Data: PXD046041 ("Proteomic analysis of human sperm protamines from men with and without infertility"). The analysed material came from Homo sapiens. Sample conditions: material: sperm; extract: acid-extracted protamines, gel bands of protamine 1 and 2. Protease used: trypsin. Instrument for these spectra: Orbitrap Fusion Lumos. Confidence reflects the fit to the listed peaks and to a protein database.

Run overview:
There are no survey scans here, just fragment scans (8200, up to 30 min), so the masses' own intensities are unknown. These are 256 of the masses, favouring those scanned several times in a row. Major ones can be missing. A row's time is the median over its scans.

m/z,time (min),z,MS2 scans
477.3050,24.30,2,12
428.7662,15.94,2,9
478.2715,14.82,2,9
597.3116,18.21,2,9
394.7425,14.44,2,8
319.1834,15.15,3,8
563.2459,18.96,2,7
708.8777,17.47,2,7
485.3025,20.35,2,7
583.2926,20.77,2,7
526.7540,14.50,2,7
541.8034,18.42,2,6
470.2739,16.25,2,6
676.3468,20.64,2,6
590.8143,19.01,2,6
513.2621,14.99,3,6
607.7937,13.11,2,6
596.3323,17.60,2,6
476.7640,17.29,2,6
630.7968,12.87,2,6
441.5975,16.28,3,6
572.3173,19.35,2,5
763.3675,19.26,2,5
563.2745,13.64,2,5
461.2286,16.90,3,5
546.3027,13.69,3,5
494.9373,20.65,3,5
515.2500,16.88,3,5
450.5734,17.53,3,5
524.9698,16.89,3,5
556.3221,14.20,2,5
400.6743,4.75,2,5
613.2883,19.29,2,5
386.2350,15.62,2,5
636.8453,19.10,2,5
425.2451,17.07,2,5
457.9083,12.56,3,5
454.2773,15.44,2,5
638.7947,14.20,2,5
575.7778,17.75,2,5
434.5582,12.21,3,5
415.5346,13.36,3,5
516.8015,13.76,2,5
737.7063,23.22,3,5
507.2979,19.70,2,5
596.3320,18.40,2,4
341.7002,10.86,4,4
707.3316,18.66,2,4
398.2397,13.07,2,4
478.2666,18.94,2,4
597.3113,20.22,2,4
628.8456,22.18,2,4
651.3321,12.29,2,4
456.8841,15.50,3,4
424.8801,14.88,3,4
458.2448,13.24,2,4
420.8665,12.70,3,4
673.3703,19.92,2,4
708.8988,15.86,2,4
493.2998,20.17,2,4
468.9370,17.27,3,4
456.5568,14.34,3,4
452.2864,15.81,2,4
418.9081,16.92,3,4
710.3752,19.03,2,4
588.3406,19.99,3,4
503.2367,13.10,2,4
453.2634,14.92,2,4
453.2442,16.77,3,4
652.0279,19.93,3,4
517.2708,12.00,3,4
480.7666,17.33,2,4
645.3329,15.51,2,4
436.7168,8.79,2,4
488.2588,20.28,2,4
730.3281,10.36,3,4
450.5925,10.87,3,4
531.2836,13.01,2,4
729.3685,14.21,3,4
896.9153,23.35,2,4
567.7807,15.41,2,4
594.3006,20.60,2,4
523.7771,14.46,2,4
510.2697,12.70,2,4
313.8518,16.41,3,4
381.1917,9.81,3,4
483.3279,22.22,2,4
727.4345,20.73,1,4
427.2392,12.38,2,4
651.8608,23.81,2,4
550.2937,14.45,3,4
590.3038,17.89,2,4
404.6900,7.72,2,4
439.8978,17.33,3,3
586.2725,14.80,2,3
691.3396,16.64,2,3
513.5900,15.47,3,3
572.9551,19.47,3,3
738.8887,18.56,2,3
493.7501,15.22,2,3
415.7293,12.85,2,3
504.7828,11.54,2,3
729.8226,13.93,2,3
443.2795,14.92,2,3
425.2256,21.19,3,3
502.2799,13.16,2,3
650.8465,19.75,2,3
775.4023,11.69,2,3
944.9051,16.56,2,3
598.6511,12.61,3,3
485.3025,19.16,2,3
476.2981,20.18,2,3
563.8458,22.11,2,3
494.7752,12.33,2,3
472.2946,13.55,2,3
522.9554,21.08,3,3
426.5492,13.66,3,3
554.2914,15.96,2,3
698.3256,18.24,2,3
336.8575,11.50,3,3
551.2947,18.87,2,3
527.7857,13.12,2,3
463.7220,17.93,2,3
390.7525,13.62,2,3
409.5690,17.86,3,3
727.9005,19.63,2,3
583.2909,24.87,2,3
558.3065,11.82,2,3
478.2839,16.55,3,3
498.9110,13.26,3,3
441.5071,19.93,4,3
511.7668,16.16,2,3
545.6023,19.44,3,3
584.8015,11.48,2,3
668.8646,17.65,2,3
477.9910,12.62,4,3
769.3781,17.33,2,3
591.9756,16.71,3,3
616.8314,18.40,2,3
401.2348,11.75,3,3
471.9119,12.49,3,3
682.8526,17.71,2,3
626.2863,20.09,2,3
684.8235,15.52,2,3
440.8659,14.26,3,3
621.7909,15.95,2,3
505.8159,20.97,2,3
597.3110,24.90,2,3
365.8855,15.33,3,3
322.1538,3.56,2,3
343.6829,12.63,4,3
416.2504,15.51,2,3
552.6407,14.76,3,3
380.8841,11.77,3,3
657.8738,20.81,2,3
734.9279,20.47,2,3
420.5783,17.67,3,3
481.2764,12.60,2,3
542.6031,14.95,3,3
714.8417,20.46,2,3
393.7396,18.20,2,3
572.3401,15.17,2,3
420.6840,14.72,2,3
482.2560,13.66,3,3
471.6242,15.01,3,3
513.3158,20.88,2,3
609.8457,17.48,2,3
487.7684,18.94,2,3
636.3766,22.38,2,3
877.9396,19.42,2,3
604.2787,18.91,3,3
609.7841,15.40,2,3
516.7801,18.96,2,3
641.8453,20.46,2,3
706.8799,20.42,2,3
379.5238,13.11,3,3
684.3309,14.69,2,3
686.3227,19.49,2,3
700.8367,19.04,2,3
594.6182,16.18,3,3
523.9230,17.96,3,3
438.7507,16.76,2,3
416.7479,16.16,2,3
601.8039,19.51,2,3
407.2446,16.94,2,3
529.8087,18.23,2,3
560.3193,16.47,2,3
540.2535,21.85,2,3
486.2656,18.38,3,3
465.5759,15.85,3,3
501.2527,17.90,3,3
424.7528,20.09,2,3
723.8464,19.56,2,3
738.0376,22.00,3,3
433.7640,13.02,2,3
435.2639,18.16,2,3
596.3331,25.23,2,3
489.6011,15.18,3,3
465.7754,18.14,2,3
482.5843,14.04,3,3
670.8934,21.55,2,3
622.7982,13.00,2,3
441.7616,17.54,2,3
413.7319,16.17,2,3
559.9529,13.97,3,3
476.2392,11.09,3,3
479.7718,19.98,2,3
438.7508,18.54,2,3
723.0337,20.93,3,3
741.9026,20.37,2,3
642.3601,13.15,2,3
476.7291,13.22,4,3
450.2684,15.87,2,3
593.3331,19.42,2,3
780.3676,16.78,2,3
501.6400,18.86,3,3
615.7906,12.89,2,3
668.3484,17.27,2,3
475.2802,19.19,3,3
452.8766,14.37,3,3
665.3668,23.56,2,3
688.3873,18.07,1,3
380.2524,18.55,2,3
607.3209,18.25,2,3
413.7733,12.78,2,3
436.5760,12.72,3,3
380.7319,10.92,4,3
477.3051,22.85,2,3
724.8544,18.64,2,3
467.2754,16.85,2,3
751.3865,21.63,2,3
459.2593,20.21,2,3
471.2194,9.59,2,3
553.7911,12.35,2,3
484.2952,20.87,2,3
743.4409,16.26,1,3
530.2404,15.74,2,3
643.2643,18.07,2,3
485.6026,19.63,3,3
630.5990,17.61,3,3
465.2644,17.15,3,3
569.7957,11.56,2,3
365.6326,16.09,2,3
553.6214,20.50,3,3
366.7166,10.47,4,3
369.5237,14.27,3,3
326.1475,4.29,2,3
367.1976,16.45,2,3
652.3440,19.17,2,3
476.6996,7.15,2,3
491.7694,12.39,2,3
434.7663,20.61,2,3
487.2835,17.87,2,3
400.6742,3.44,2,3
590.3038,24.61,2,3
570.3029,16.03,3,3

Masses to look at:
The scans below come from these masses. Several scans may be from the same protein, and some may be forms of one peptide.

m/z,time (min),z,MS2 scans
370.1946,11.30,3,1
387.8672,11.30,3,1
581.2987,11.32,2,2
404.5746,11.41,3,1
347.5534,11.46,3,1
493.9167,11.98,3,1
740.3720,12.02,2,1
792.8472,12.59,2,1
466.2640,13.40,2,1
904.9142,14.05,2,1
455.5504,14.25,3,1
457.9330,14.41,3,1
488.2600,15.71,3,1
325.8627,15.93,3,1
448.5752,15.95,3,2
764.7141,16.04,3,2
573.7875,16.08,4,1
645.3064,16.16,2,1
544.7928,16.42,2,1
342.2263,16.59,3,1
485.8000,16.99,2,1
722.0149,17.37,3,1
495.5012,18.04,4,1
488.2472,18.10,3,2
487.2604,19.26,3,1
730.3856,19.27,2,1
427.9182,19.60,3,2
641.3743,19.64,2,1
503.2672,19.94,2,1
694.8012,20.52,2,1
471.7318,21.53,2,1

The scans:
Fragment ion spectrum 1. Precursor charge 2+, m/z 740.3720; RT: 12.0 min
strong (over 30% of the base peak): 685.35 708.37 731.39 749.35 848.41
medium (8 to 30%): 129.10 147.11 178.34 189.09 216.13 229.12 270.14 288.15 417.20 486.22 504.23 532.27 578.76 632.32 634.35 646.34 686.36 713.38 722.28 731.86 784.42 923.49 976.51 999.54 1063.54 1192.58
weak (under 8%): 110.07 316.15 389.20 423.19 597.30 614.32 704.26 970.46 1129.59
Peptide matches:
- TSVESKVPTQM[+15.9949]EK - 99%
Peak assignments:
129.10 → y1-H2O
147.11 → y1
189.09 → b2
216.13 → internal-SK
229.12 → internal-VE
270.14 → b3-H2O
288.15 → b3
316.15 → internal-SVE
389.20 → a4
417.20 → b4
423.19 → y3
486.22 → b5-H2O
504.23 → b5
532.27 → y9 2+
614.32 → b6-H2O
632.32 → b6
646.34 → y11 2+
685.35 → y6-CH4SO
708.37 → parent-CH4SO 2+
713.38 → b7-H2O
731.39 → b7
731.86 → parent-NH3 2+
749.35 → y6
784.42 → y7-CH4SO
848.41 → y7
976.51 → y8
999.54 → y9-CH4SO
1063.54 → y9
1192.58 → y10

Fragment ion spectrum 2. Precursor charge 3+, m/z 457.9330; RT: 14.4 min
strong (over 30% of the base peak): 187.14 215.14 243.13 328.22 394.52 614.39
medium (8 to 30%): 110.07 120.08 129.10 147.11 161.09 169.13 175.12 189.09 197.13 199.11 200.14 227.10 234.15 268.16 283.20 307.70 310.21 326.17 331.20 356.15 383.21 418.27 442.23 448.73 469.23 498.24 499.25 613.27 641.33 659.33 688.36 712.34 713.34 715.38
Peptide matches:
- KTPSTGSVPVALSK - 90%
Peak assignments:
129.10 → y1-H2O
147.11 → y1
199.11 → b4-NH3 2+
234.15 → y2
268.16 → internal-PVA
307.70 → y6 2+
418.27 → y4
614.39 → y6
641.33 → b7-H2O
659.33 → b7

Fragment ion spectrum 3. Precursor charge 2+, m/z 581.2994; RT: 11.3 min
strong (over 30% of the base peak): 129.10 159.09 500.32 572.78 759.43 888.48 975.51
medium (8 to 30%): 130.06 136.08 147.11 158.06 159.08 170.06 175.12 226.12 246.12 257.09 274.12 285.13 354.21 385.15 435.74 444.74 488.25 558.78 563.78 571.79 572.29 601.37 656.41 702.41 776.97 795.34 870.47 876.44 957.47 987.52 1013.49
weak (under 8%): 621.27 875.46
Peptide matches:
- WSEGTTPQKK - 99%
Peak assignments:
129.10 → y1-H2O
147.11 → y1
159.09 → imm W
226.12 → internal-PQ
246.12 → a2
274.12 → b2
354.21 → internal-PQK
385.15 → b3-H2O
435.74 → y8-H2O 2+
444.74 → y8 2+
488.25 → y9 2+
500.32 → y4
572.29 → parent-H2O 2+
572.78 → parent-NH3 2+
601.37 → y5
702.41 → y6
759.43 → y7
870.47 → y8-H2O
888.48 → y8
975.51 → y9

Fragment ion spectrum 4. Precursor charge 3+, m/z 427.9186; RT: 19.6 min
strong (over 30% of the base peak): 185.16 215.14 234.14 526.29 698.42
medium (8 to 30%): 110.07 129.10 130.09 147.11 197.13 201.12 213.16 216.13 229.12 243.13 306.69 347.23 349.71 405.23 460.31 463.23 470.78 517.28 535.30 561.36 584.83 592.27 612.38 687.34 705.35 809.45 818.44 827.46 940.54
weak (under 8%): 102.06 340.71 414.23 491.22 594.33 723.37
Peptide matches:
- LVELEHTLLSK - 99%
Peak assignments:
102.06 → imm E
110.07 → imm H
129.10 → y1-H2O
130.09 → y1-NH3
147.11 → y1
185.16 → a2
197.13 → internal-TL-H2O
201.12 → internal-LS
213.16 → b2
215.14 → internal-TL
216.13 → y2-H2O
229.12 → internal-VE
234.14 → y2
243.13 → internal-EL
340.71 → y6-H2O 2+
347.23 → y3
349.71 → y6 2+
405.23 → y7-H2O 2+
414.23 → y7 2+
460.31 → y4
470.78 → y8 2+
526.29 → y9-H2O 2+
535.30 → y9 2+
561.36 → y5
584.83 → y10 2+
698.42 → y6
809.45 → y7-H2O
827.46 → y7
940.54 → y8

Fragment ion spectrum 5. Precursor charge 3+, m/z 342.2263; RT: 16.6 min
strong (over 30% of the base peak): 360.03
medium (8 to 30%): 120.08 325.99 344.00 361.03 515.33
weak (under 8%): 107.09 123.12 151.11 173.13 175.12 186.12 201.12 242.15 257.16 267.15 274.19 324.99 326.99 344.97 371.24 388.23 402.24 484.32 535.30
Peptide matches:
- KGGKGLLPVR - 90%
Peak assignments:
175.12 → y1
186.12 → b2
257.16 → y2-NH3
274.19 → y2
371.24 → b4
484.32 → y4

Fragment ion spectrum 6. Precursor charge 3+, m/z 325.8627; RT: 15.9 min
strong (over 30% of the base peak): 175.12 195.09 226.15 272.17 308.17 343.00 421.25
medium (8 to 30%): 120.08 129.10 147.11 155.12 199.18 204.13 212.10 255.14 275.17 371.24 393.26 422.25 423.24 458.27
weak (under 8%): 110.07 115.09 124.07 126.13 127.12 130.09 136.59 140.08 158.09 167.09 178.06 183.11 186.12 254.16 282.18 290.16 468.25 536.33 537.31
Peptide matches:
- GHLLPSVPR - 99%
Peak assignments:
110.07 → imm H
136.59 → y2 2+
158.09 → y1-NH3
167.09 → a2
175.12 → y1
186.12 → y3 2+
195.09 → b2
255.14 → y2-NH3
272.17 → y2
290.16 → b3-H2O
308.17 → b3
371.24 → y3
393.26 → a4
421.25 → b4
458.27 → y4
537.31 → y5-H2O

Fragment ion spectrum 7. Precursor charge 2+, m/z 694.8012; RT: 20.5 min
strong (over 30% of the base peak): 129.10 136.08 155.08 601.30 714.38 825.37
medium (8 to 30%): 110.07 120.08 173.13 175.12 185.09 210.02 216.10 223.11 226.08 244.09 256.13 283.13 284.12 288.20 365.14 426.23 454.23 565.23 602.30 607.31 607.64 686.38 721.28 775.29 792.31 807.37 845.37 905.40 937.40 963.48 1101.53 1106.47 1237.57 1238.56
Peptide matches:
- NEQDAYAINSYT - 80%
- something unlisted - 20%
Peak assignments:
136.08 → imm Y
216.10 → a2
226.08 → b2-H2O
244.09 → b2
283.13 → y2
365.14 → internal-NSY
721.28 → b6
775.29 → b7-NH3
792.31 → b7
905.40 → b8
1106.47 → b10

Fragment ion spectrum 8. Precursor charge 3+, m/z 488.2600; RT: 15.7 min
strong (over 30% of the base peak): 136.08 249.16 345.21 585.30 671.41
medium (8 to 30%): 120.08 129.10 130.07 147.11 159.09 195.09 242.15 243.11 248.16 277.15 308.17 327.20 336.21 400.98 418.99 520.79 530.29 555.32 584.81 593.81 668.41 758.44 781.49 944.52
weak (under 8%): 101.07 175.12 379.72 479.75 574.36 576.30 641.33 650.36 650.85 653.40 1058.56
Peptide matches:
- YLQNWSPTKPTK - 99%
Peak assignments:
101.07 → imm Q
129.10 → y1-H2O
136.08 → imm Y
147.11 → y1
159.09 → imm W
242.15 → internal-LQ
243.11 → internal-QN
248.16 → y2
249.16 → a2
277.15 → b2
327.20 → y3-H2O
336.21 → y6 2+
345.21 → y3
379.72 → y7 2+
574.36 → y5
584.81 → y10-H2O 2+
585.30 → y10-NH3 2+
593.81 → y10 2+
650.36 → y11 2+
653.40 → y6-H2O
671.41 → y6
758.44 → y7
944.52 → y8
1058.56 → y9
Probably mixed in: GHLLPSVPR [z=2] - y1 175.12, b2 195.09, b3 308.17, y5 555.32, y6 668.41, y7 781.49

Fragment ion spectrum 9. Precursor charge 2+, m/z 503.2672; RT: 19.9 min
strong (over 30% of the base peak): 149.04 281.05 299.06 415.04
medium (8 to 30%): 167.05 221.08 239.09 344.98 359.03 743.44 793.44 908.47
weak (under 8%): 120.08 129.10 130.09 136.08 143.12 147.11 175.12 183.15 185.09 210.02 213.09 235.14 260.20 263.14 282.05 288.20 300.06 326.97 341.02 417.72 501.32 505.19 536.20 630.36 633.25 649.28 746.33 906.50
Peptide matches:
- PDYEQLLK - 90%
Peak assignments:
129.10 → y1-H2O
130.09 → y1-NH3
136.08 → imm Y
147.11 → y1
185.09 → a2
213.09 → b2
260.20 → y2
505.19 → b4
633.25 → b5
746.33 → b6
793.44 → y6
908.47 → y7

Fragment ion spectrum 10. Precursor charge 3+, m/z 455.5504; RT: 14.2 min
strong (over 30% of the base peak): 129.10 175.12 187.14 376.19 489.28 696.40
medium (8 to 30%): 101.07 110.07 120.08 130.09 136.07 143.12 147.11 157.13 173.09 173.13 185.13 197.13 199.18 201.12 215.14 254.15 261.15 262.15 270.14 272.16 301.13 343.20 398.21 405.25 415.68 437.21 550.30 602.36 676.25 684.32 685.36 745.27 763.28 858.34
Peptide matches:
- YHTC[+57.0215]GGSLLNSR - 99%
Peak assignments:
110.07 → imm H
136.07 → imm Y
175.12 → y1
262.15 → y2
301.13 → b2
376.19 → y3
489.28 → y4
602.36 → y5
676.25 → b6
745.27 → b7-H2O
763.28 → b7

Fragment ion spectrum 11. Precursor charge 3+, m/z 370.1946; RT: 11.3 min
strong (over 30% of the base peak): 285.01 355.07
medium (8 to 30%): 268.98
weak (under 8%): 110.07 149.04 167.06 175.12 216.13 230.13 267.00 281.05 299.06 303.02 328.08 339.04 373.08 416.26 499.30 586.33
Peptide matches:
- HLAHSM[+15.9949]LQR - 90%
Peak assignments:
110.07 → imm H
175.12 → y1
230.13 → b4 2+
416.26 → y3
499.30 → y4-CH4SO
586.33 → y5-CH4SO

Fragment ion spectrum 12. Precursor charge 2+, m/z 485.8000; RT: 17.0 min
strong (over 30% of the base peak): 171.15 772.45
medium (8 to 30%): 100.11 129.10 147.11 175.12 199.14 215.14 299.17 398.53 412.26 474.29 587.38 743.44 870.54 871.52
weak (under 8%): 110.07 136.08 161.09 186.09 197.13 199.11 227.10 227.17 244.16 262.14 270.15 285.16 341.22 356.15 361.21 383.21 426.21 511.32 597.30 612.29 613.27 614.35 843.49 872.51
Peptide matches:
- VVGQILVDK - 99%
Peak assignments:
129.10 → y1-H2O
147.11 → y1
171.15 → a2
186.09 → internal-GQ
199.14 → b2
227.17 → internal-IL
262.14 → y2
285.16 → internal-VGQ
299.17 → internal-GQI
361.21 → y3
412.26 → internal-GQIL
474.29 → y4
587.38 → y5
772.45 → y7
871.52 → y8

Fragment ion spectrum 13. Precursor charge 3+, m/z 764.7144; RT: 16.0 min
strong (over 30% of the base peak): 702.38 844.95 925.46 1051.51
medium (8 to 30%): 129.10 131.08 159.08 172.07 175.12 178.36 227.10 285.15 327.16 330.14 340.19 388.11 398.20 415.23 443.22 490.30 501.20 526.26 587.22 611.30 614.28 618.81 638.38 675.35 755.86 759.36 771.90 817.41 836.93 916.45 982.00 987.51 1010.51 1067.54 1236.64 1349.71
Peptide matches:
- ASN[+0.9840]GLC[+57.0215]PEILGKPHDPDSQKK - 85%
- ASNGLC[+57.0215]PEILGKPHDPDSQKK via the M+1 peak - 5%
A deamidated peptide is hard to tell from a heavier isotope of the unmodified one.
Peak assignments (top candidate):
129.10 → y1-H2O
131.08 → a2
159.08 → b2
227.10 → internal-PE
340.19 → internal-PEI
490.30 → y4
526.26 → y9 2+
587.22 → b6-NH3
618.81 → y11 2+
638.38 → internal-PEILGK
675.35 → y12 2+
702.38 → y6
817.41 → y7
844.95 → y15 2+
916.45 → y16-NH3 2+
1051.51 → y9
1067.54 → y19 2+
1236.64 → y11
1349.71 → y12

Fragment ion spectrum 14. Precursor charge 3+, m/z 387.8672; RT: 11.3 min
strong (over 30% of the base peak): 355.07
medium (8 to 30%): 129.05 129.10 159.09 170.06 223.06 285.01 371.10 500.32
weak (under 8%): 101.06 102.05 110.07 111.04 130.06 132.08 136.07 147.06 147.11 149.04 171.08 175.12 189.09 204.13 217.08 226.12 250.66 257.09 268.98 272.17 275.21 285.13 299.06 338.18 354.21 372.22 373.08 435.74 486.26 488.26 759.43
The same neutral mass as scan 3, at another charge and at about the same time. Shared peaks include scan 3's y1, y4, y7 and y9 2+.
Peptide matches:
- WSEGTTPQKK - 99%
Peak assignments:
102.05 → imm E
129.10 → y1-H2O
147.11 → y1
159.09 → imm W
250.66 → y4 2+
275.21 → y2
435.74 → y8-H2O 2+
488.26 → y9 2+
500.32 → y4
759.43 → y7

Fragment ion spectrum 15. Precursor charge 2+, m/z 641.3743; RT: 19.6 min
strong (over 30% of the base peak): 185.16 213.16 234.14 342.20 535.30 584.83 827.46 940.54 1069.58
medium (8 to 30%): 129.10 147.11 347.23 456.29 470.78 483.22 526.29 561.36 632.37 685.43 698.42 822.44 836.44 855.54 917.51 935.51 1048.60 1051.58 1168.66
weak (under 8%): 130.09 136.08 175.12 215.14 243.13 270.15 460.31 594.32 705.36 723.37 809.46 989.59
Same neutral mass as scan 4, at another charge and at about the same time. Shared peaks include that scan's y4, y5, y6, y7, y8, y8 2+, y9 2+ and y10 2+.
Peptide matches:
- LVELEHTLLSK - 99%
Peak assignments:
129.10 → y1-H2O
130.09 → y1-NH3
147.11 → y1
185.16 → a2
213.16 → b2
215.14 → internal-TL
234.14 → y2
243.13 → internal-EL
342.20 → b3
347.23 → y3
460.31 → y4
470.78 → y8 2+
526.29 → y9-H2O 2+
535.30 → y9 2+
561.36 → y5
584.83 → y10 2+
632.37 → parent-H2O 2+
698.42 → y6
809.46 → y7-H2O
822.44 → b7
827.46 → y7
917.51 → b8-H2O
935.51 → b8
940.54 → y8
1048.60 → b9
1051.58 → y9-H2O
1069.58 → y9
1168.66 → y10

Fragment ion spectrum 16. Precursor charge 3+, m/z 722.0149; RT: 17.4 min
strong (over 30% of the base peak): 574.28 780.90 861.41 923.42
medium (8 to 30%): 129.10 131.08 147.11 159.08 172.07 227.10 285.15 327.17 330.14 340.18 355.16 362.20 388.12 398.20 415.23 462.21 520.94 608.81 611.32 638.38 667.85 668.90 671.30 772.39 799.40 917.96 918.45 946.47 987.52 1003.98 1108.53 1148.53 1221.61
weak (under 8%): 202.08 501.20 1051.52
Relative to scan 13, this peptide measures about 128.10 Da lighter. Shared peaks include scan 13's b2. Moved by the same mass, divided by the ion's charge: that scan's y4 to 362.20 (y3 here), y6 to 574.28 (y5 here), y9 to 923.42 (y8 here), y9 2+ to 462.21 (y8 2+ here), y11 to 1108.53 (y10 here).
Peptide matches:
- ASN[+0.9840]GLC[+57.0215]PEILGKPHDPDSQK - 85%
- something unlisted - 15%
Peak assignments:
129.10 → y1-H2O
131.08 → a2
147.11 → y1
159.08 → b2
227.10 → internal-PE
340.18 → internal-PEI
362.20 → y3
462.21 → y8 2+
574.28 → y5
611.32 → y11 2+
638.38 → internal-PEILGK
667.85 → y12 2+
671.30 → y6-H2O
772.39 → y14-NH3 2+
780.90 → y14 2+
923.42 → y8
1051.52 → y9
1108.53 → y10
1221.61 → y11

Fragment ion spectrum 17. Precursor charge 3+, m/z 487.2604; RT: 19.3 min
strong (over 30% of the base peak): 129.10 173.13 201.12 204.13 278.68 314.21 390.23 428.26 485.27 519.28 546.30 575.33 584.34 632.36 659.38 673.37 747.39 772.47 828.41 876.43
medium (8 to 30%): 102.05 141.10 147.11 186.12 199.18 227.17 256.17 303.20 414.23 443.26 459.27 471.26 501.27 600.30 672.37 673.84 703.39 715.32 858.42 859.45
Peptide matches:
- LGKDAVEDLESVGK - 99%
Peak assignments:
102.05 → imm E
129.10 → y1-H2O
141.10 → b3-H2O 2+
147.11 → y1
186.12 → y2-H2O
204.13 → y2
303.20 → y3
390.23 → y4
414.23 → b4
485.27 → b5
501.27 → y5-H2O
519.28 → y5
584.34 → b6
632.36 → y6
673.84 → y13 2+
747.39 → y7
828.41 → b8
858.42 → y8-H2O
876.43 → y8

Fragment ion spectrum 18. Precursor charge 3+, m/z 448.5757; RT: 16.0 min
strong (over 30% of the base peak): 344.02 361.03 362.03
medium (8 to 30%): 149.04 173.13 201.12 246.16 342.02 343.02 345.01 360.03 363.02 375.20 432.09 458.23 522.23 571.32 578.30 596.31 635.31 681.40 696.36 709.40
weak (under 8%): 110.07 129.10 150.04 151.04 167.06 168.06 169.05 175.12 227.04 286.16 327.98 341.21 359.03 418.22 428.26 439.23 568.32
Peptide matches:
- APRPSSILM[+15.9949]EAR - 99%
Peak assignments:
175.12 → y1
246.16 → y2
375.20 → y3
418.22 → y7 2+
458.23 → y4-CH4SO
522.23 → y4
568.32 → a6
571.32 → y5-CH4SO
578.30 → b6-H2O
596.31 → b6
635.31 → y5
681.40 → a7
709.40 → b7

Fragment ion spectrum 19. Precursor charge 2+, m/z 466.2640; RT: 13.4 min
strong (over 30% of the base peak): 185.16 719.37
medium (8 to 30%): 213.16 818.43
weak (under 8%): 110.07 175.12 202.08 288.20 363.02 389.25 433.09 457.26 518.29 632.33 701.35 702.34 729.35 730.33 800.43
Peptide matches:
- LVSNETLR - 99%
Peak assignments:
175.12 → y1
185.16 → a2
202.08 → internal-SN
213.16 → b2
288.20 → y2
389.25 → y3
457.26 → parent-H2O 2+
518.29 → y4
632.33 → y5
701.35 → y6-H2O
702.34 → y6-NH3
719.37 → y6
800.43 → y7-H2O
818.43 → y7

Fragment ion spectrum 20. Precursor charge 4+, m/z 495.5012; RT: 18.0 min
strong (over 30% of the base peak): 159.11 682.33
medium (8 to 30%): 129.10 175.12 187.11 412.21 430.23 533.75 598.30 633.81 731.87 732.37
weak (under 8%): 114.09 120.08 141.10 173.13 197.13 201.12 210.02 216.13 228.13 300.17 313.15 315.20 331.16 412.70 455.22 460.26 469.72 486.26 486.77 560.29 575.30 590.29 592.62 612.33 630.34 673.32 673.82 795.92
Peptide matches:
- SVDSKVPSLQDTFDRER - 99%
Peak assignments:
120.08 → imm F
159.11 → a2
173.13 → internal-SL-CO
175.12 → y1
187.11 → b2
197.13 → internal-VP
201.12 → internal-SL
216.13 → internal-SK
313.15 → internal-DSK-H2O
315.20 → internal-SKV
331.16 → internal-DSK
412.21 → y6 2+
430.23 → internal-VDSK
455.22 → y11 3+
460.26 → y3
469.72 → y7 2+
533.75 → y8 2+
590.29 → y9 2+
598.30 → y15 3+
633.81 → y10 2+
673.32 → y11-H2O 2+
673.82 → y11-NH3 2+
682.33 → y11 2+
731.87 → y12 2+
732.37 → y12 2+ iso1
795.92 → y13 2+

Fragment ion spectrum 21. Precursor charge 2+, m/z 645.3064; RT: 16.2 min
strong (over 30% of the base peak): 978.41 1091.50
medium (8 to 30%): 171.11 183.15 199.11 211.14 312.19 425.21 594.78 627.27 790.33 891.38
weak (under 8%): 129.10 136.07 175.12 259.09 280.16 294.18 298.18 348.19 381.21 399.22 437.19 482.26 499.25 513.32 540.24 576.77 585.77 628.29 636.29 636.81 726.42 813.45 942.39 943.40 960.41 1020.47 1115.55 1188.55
Peptide matches:
- TPISTYSDSYR - 99%
Peak assignments:
136.07 → imm Y
171.11 → a2
175.12 → y1
183.15 → internal-PI-CO
199.11 → b2
211.14 → internal-PI
280.16 → internal-PIS-H2O
294.18 → b3-H2O
298.18 → internal-PIS
312.19 → b3
381.21 → b4-H2O
399.22 → b4
425.21 → y3
437.19 → y7-H2O 2+
482.26 → b5-H2O
540.24 → y4
585.77 → y10-H2O 2+
594.78 → y10 2+
627.27 → y5
636.29 → parent-H2O 2+
790.33 → y6
891.38 → y7
960.41 → y8-H2O
978.41 → y8
1091.50 → y9
1188.55 → y10

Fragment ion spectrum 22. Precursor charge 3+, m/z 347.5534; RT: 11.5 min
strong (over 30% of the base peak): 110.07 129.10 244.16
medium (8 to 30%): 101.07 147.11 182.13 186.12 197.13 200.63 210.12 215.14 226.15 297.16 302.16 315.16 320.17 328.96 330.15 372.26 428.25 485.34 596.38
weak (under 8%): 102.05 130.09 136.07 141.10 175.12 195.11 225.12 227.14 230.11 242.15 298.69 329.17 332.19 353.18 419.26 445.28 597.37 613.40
Peptide matches:
- GKEIQLKPK - 99%
Peak assignments:
101.07 → imm Q
102.05 → imm E
129.10 → y1-H2O
130.09 → y1-NH3
147.11 → y1
186.12 → b2
226.15 → y2-H2O
227.14 → y2-NH3
244.16 → y2
297.16 → b3-H2O
298.69 → y5-NH3 2+
315.16 → b3
372.26 → y3
419.26 → y7-H2O 2+
428.25 → b4
485.34 → y4
596.38 → y5-NH3
613.40 → y5

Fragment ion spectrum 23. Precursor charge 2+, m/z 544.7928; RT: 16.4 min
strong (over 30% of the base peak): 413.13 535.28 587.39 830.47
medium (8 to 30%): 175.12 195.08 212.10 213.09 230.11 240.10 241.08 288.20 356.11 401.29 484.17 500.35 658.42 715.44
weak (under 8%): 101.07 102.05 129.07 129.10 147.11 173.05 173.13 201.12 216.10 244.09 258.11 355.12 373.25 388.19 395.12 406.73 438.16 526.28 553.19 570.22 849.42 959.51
Peptide matches: no reliable match

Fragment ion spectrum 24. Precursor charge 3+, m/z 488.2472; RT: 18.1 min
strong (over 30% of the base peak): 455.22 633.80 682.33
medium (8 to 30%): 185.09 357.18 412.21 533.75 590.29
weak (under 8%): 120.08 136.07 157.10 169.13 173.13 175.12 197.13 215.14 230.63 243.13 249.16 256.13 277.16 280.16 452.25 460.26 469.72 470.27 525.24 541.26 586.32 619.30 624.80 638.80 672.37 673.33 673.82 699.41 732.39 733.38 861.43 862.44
Compared with scan 20, the neutral mass is about 516.26 Da lighter. The peaks in common include scan 20's y3, y6 2+, y7 2+, y8 2+, y9 2+, y10 2+, y11 2+ and y11 3+.
Peptide matches:
- VPSLQDTFDRER - 99%
Peak assignments:
120.08 → imm F
157.10 → internal-PS-CO
169.13 → a2
175.12 → y1
185.09 → internal-PS
197.13 → b2
230.63 → y3 2+
357.18 → internal-LQD
412.21 → y6 2+
455.22 → y11 3+
460.26 → y3
469.72 → y7 2+
525.24 → y8-NH3 2+
533.75 → y8 2+
541.26 → internal-PSLQD
590.29 → y9 2+
624.80 → y10-H2O 2+
633.80 → y10 2+
673.33 → y11-H2O 2+
673.82 → y11-NH3 2+
682.33 → y11 2+

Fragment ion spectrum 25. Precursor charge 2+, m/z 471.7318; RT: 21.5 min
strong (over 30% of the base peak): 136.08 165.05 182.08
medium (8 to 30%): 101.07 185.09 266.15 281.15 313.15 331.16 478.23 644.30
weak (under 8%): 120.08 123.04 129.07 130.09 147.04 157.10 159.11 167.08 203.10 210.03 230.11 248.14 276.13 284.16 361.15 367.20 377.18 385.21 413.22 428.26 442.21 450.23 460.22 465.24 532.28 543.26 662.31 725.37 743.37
Peptide matches:
- TTQFPSVY - 99%
Peak assignments:
101.07 → imm Q
120.08 → imm F
136.08 → imm Y
182.08 → y1
185.09 → b2-H2O
203.10 → b2
230.11 → internal-TQ
248.14 → internal-QF-CO
266.15 → internal-PSV-H2O
276.13 → internal-QF
281.15 → y2
284.16 → internal-PSV
313.15 → b3-H2O
331.16 → b3
377.18 → internal-TQF
460.22 → b4-H2O
465.24 → y4
478.23 → b4
644.30 → b6-H2O
662.31 → b6
743.37 → b7-H2O

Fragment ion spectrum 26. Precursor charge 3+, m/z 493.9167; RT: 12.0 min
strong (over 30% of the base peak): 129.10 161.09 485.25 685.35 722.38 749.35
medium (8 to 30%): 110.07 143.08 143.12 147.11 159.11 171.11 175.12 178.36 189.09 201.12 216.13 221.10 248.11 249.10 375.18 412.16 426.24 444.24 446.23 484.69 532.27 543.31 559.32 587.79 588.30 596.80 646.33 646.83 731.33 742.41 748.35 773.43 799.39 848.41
The same neutral mass as scan 1, at another charge and at about the same time. Recurring here: that scan's b2, y1, y6, y7, y9 2+ and y11 2+.
Peptide matches:
- TSVESKVPTQM[+15.9949]EK - 99%
Peak assignments:
129.10 → y1-H2O
147.11 → y1
161.09 → a2
189.09 → b2
375.18 → y6 2+
426.24 → internal-VPTQ
444.24 → internal-VESK
532.27 → y9 2+
587.79 → y10-H2O 2+
588.30 → y5-CH4SO
596.80 → y10 2+
646.33 → y11 2+
685.35 → y6-CH4SO
731.33 → y6-H2O
749.35 → y6
848.41 → y7

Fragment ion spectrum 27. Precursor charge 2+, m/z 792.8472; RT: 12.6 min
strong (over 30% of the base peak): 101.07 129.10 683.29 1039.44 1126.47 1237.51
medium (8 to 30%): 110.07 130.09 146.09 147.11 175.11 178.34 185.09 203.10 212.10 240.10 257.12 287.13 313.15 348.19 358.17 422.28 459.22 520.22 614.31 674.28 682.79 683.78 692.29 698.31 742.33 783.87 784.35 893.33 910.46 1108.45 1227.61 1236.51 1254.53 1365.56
Peptide matches: unidentified

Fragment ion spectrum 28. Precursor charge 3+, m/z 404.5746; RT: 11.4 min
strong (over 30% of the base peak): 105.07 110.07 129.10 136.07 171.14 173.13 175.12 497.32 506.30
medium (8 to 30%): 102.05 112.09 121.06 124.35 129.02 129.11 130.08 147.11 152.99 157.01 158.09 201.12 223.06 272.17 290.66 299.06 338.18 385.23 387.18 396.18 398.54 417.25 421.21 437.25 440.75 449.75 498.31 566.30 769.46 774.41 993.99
Peptide matches:
- TVLESGKPKPR - 99%
Peak assignments:
102.05 → imm E
112.09 → imm R-NH3
129.11 → imm R
158.09 → y1-NH3
173.13 → a2
175.12 → y1
201.12 → b2
272.17 → y2
385.23 → y7 2+
387.18 → internal-LESG
440.75 → y8-H2O 2+
449.75 → y8 2+
497.32 → y4
506.30 → y9 2+
769.46 → y7

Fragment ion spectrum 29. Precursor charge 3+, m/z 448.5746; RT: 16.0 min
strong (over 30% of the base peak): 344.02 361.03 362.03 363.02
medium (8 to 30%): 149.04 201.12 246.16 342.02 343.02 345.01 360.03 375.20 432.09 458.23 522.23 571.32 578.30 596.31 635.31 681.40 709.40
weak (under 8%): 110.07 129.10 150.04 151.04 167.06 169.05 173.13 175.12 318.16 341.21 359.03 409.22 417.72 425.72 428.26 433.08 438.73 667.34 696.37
The same precursor as scan 18 and at about the same time. The peaks in common include that scan's b6, b7, y1, y2, y3, y4 and y5.
Peptide matches:
- APRPSSILM[+15.9949]EAR - 99%
Peak assignments:
175.12 → y1
246.16 → y2
318.16 → y5 2+
375.20 → y3
409.22 → y7-H2O 2+
458.23 → y4-CH4SO
522.23 → y4
571.32 → y5-CH4SO
578.30 → b6-H2O
596.31 → b6
635.31 → y5
681.40 → a7
709.40 → b7

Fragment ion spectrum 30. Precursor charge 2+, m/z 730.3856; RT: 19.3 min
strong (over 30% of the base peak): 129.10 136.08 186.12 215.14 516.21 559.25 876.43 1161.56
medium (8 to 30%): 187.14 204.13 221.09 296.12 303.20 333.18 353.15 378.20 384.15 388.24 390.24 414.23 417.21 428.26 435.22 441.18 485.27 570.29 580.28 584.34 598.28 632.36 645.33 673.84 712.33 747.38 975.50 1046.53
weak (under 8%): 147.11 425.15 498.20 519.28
Same neutral mass as scan 17, at another charge and at about the same time. Recurring here: scan 17's y2, y3, y4, y5, y6, y7, y8 and y13 2+.
Peptide matches:
- LGKDAVEDLESVGK - 99%
Peak assignments:
129.10 → y1-H2O
147.11 → y1
186.12 → y2-H2O
204.13 → y2
303.20 → y3
390.24 → y4
414.23 → b4
485.27 → b5
519.28 → y5
584.34 → b6
632.36 → y6
645.33 → y12 2+
673.84 → y13 2+
747.38 → y7
876.43 → y8
975.50 → y9
1046.53 → y10
1161.56 → y11

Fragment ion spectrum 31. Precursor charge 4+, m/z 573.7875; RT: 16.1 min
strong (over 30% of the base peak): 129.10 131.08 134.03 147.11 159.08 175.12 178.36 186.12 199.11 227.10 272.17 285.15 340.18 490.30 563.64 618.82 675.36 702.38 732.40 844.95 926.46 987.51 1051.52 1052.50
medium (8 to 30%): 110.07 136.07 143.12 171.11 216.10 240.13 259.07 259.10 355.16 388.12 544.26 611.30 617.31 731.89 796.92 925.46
Same neutral mass as scan 13, at another charge and at about the same time. Shared peaks include that scan's b2, y4, y6, y9, y11 2+, y12 2+ and y15 2+.
Peptide matches:
- ASN[+0.9840]GLC[+57.0215]PEILGKPHDPDSQKK - 90%
Peak assignments:
110.07 → imm H
129.10 → y1-H2O
131.08 → a2
147.11 → y1
159.08 → b2
340.18 → internal-PEI
490.30 → y4
563.64 → y15 3+
618.82 → y11 2+
675.36 → y12 2+
702.38 → y6
844.95 → y15 2+
1051.52 → y9

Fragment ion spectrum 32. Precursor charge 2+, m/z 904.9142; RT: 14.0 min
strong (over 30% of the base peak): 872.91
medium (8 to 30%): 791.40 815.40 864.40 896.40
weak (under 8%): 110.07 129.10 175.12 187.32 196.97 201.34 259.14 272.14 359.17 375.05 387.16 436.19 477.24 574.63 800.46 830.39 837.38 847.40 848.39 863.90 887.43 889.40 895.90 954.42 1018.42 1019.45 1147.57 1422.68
Peptide matches:
- DRDM[+15.9949]QQLDSNLNSTR - 99%
Peak assignments:
175.12 → y1
259.14 → y2-NH3
272.14 → b2
359.17 → a3
387.16 → b3
477.24 → y4
791.40 → y7
815.40 → y14-CH4SO 2+
847.40 → y14 2+
872.91 → parent-CH4SO 2+
889.40 → y8-NH3
895.90 → parent-H2O 2+
896.40 → parent-NH3 2+
954.42 → b8-CH4SO
1018.42 → b8
1147.57 → y10
1422.68 → y12

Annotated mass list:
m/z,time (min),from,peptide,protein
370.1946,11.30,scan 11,HLAHSM[+15.9949]LQR,C10orf62
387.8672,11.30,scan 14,WSEGTTPQKK,CABYR
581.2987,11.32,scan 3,WSEGTTPQKK,CABYR
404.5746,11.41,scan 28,TVLESGKPKPR,SPATA31E1
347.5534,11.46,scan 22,GKEIQLKPK,HMGB4
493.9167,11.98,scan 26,TSVESKVPTQM[+15.9949]EK,CABYR
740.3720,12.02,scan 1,TSVESKVPTQM[+15.9949]EK,CABYR
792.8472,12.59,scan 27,unknown,-
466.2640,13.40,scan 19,LVSNETLR,SPATA18
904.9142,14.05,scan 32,DRDM[+15.9949]QQLDSNLNSTR,SPATA18
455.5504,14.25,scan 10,YHTC[+57.0215]GGSLLNSR,ACR
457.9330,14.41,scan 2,KTPSTGSVPVALSK,TMEM190
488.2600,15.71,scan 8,YLQNWSPTKPTK,CFAP126
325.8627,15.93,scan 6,GHLLPSVPR,CFAP126
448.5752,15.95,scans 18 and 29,APRPSSILM[+15.9949]EAR,ACR
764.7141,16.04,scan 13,ASN[+0.9840]GLC[+57.0215]PEILGKPHDPDSQKK,CFAP126
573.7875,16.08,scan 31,ASN[+0.9840]GLC[+57.0215]PEILGKPHDPDSQKK,CFAP126
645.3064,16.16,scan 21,TPISTYSDSYR,SPMIP6
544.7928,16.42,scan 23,unknown,-
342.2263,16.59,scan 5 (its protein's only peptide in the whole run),KGGKGLLPVR,INSRR (or a close relative) (rests on one peptide)
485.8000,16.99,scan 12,VVGQILVDK,SPATA31E1
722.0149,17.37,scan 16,ASN[+0.9840]GLC[+57.0215]PEILGKPHDPDSQK,CFAP126
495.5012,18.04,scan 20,SVDSKVPSLQDTFDRER,SPATA18
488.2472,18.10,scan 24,VPSLQDTFDRER,SPATA18
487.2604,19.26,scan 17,LGKDAVEDLESVGK,"DCD, a contaminant"
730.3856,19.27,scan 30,LGKDAVEDLESVGK,"DCD, a contaminant"
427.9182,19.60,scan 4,LVELEHTLLSK,CT83
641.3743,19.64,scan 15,LVELEHTLLSK,CT83
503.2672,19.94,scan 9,PDYEQLLK,IL4I1
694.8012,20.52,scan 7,NEQDAYAINSYT (uncertain),"ACAT1, if the peptide is right"
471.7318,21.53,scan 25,TTQFPSVY,CABYR

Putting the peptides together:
- Scans 1, 3, 14, 25 and 26: 3 peptides of Calcium-binding tyrosine phosphorylation-regulated protein (CABYR, O75952). These scans cover residues 70-79, 89-101 and 119-126 of its 493 residues.
- Scans 6, 8, 13, 16 and 31: 4 peptides of Protein Flattop (CFAP126, Q5VTH2). These scans cover residues 18-29, 47-55 and 105-125 of its 177 residues.
- Scans 10, 18 and 29: 2 peptides of Acrosin (ACR, P10323). These scans cover residues 70-81 and 189-200 of its 421 residues.
- Scans 12 and 28: 2 peptides of Spermatogenesis-associated protein 31E1 (SPATA31E1, Q6ZUB1). These scans cover residues 975-985 and 1322-1330 of its 1445 residues.
- Scans 19, 20, 24 and 32: 4 peptides of Mitochondria-eating protein (SPATA18, Q8TC71). These scans cover residues 8-15, 94-110 and 118-132 of its 538 residues.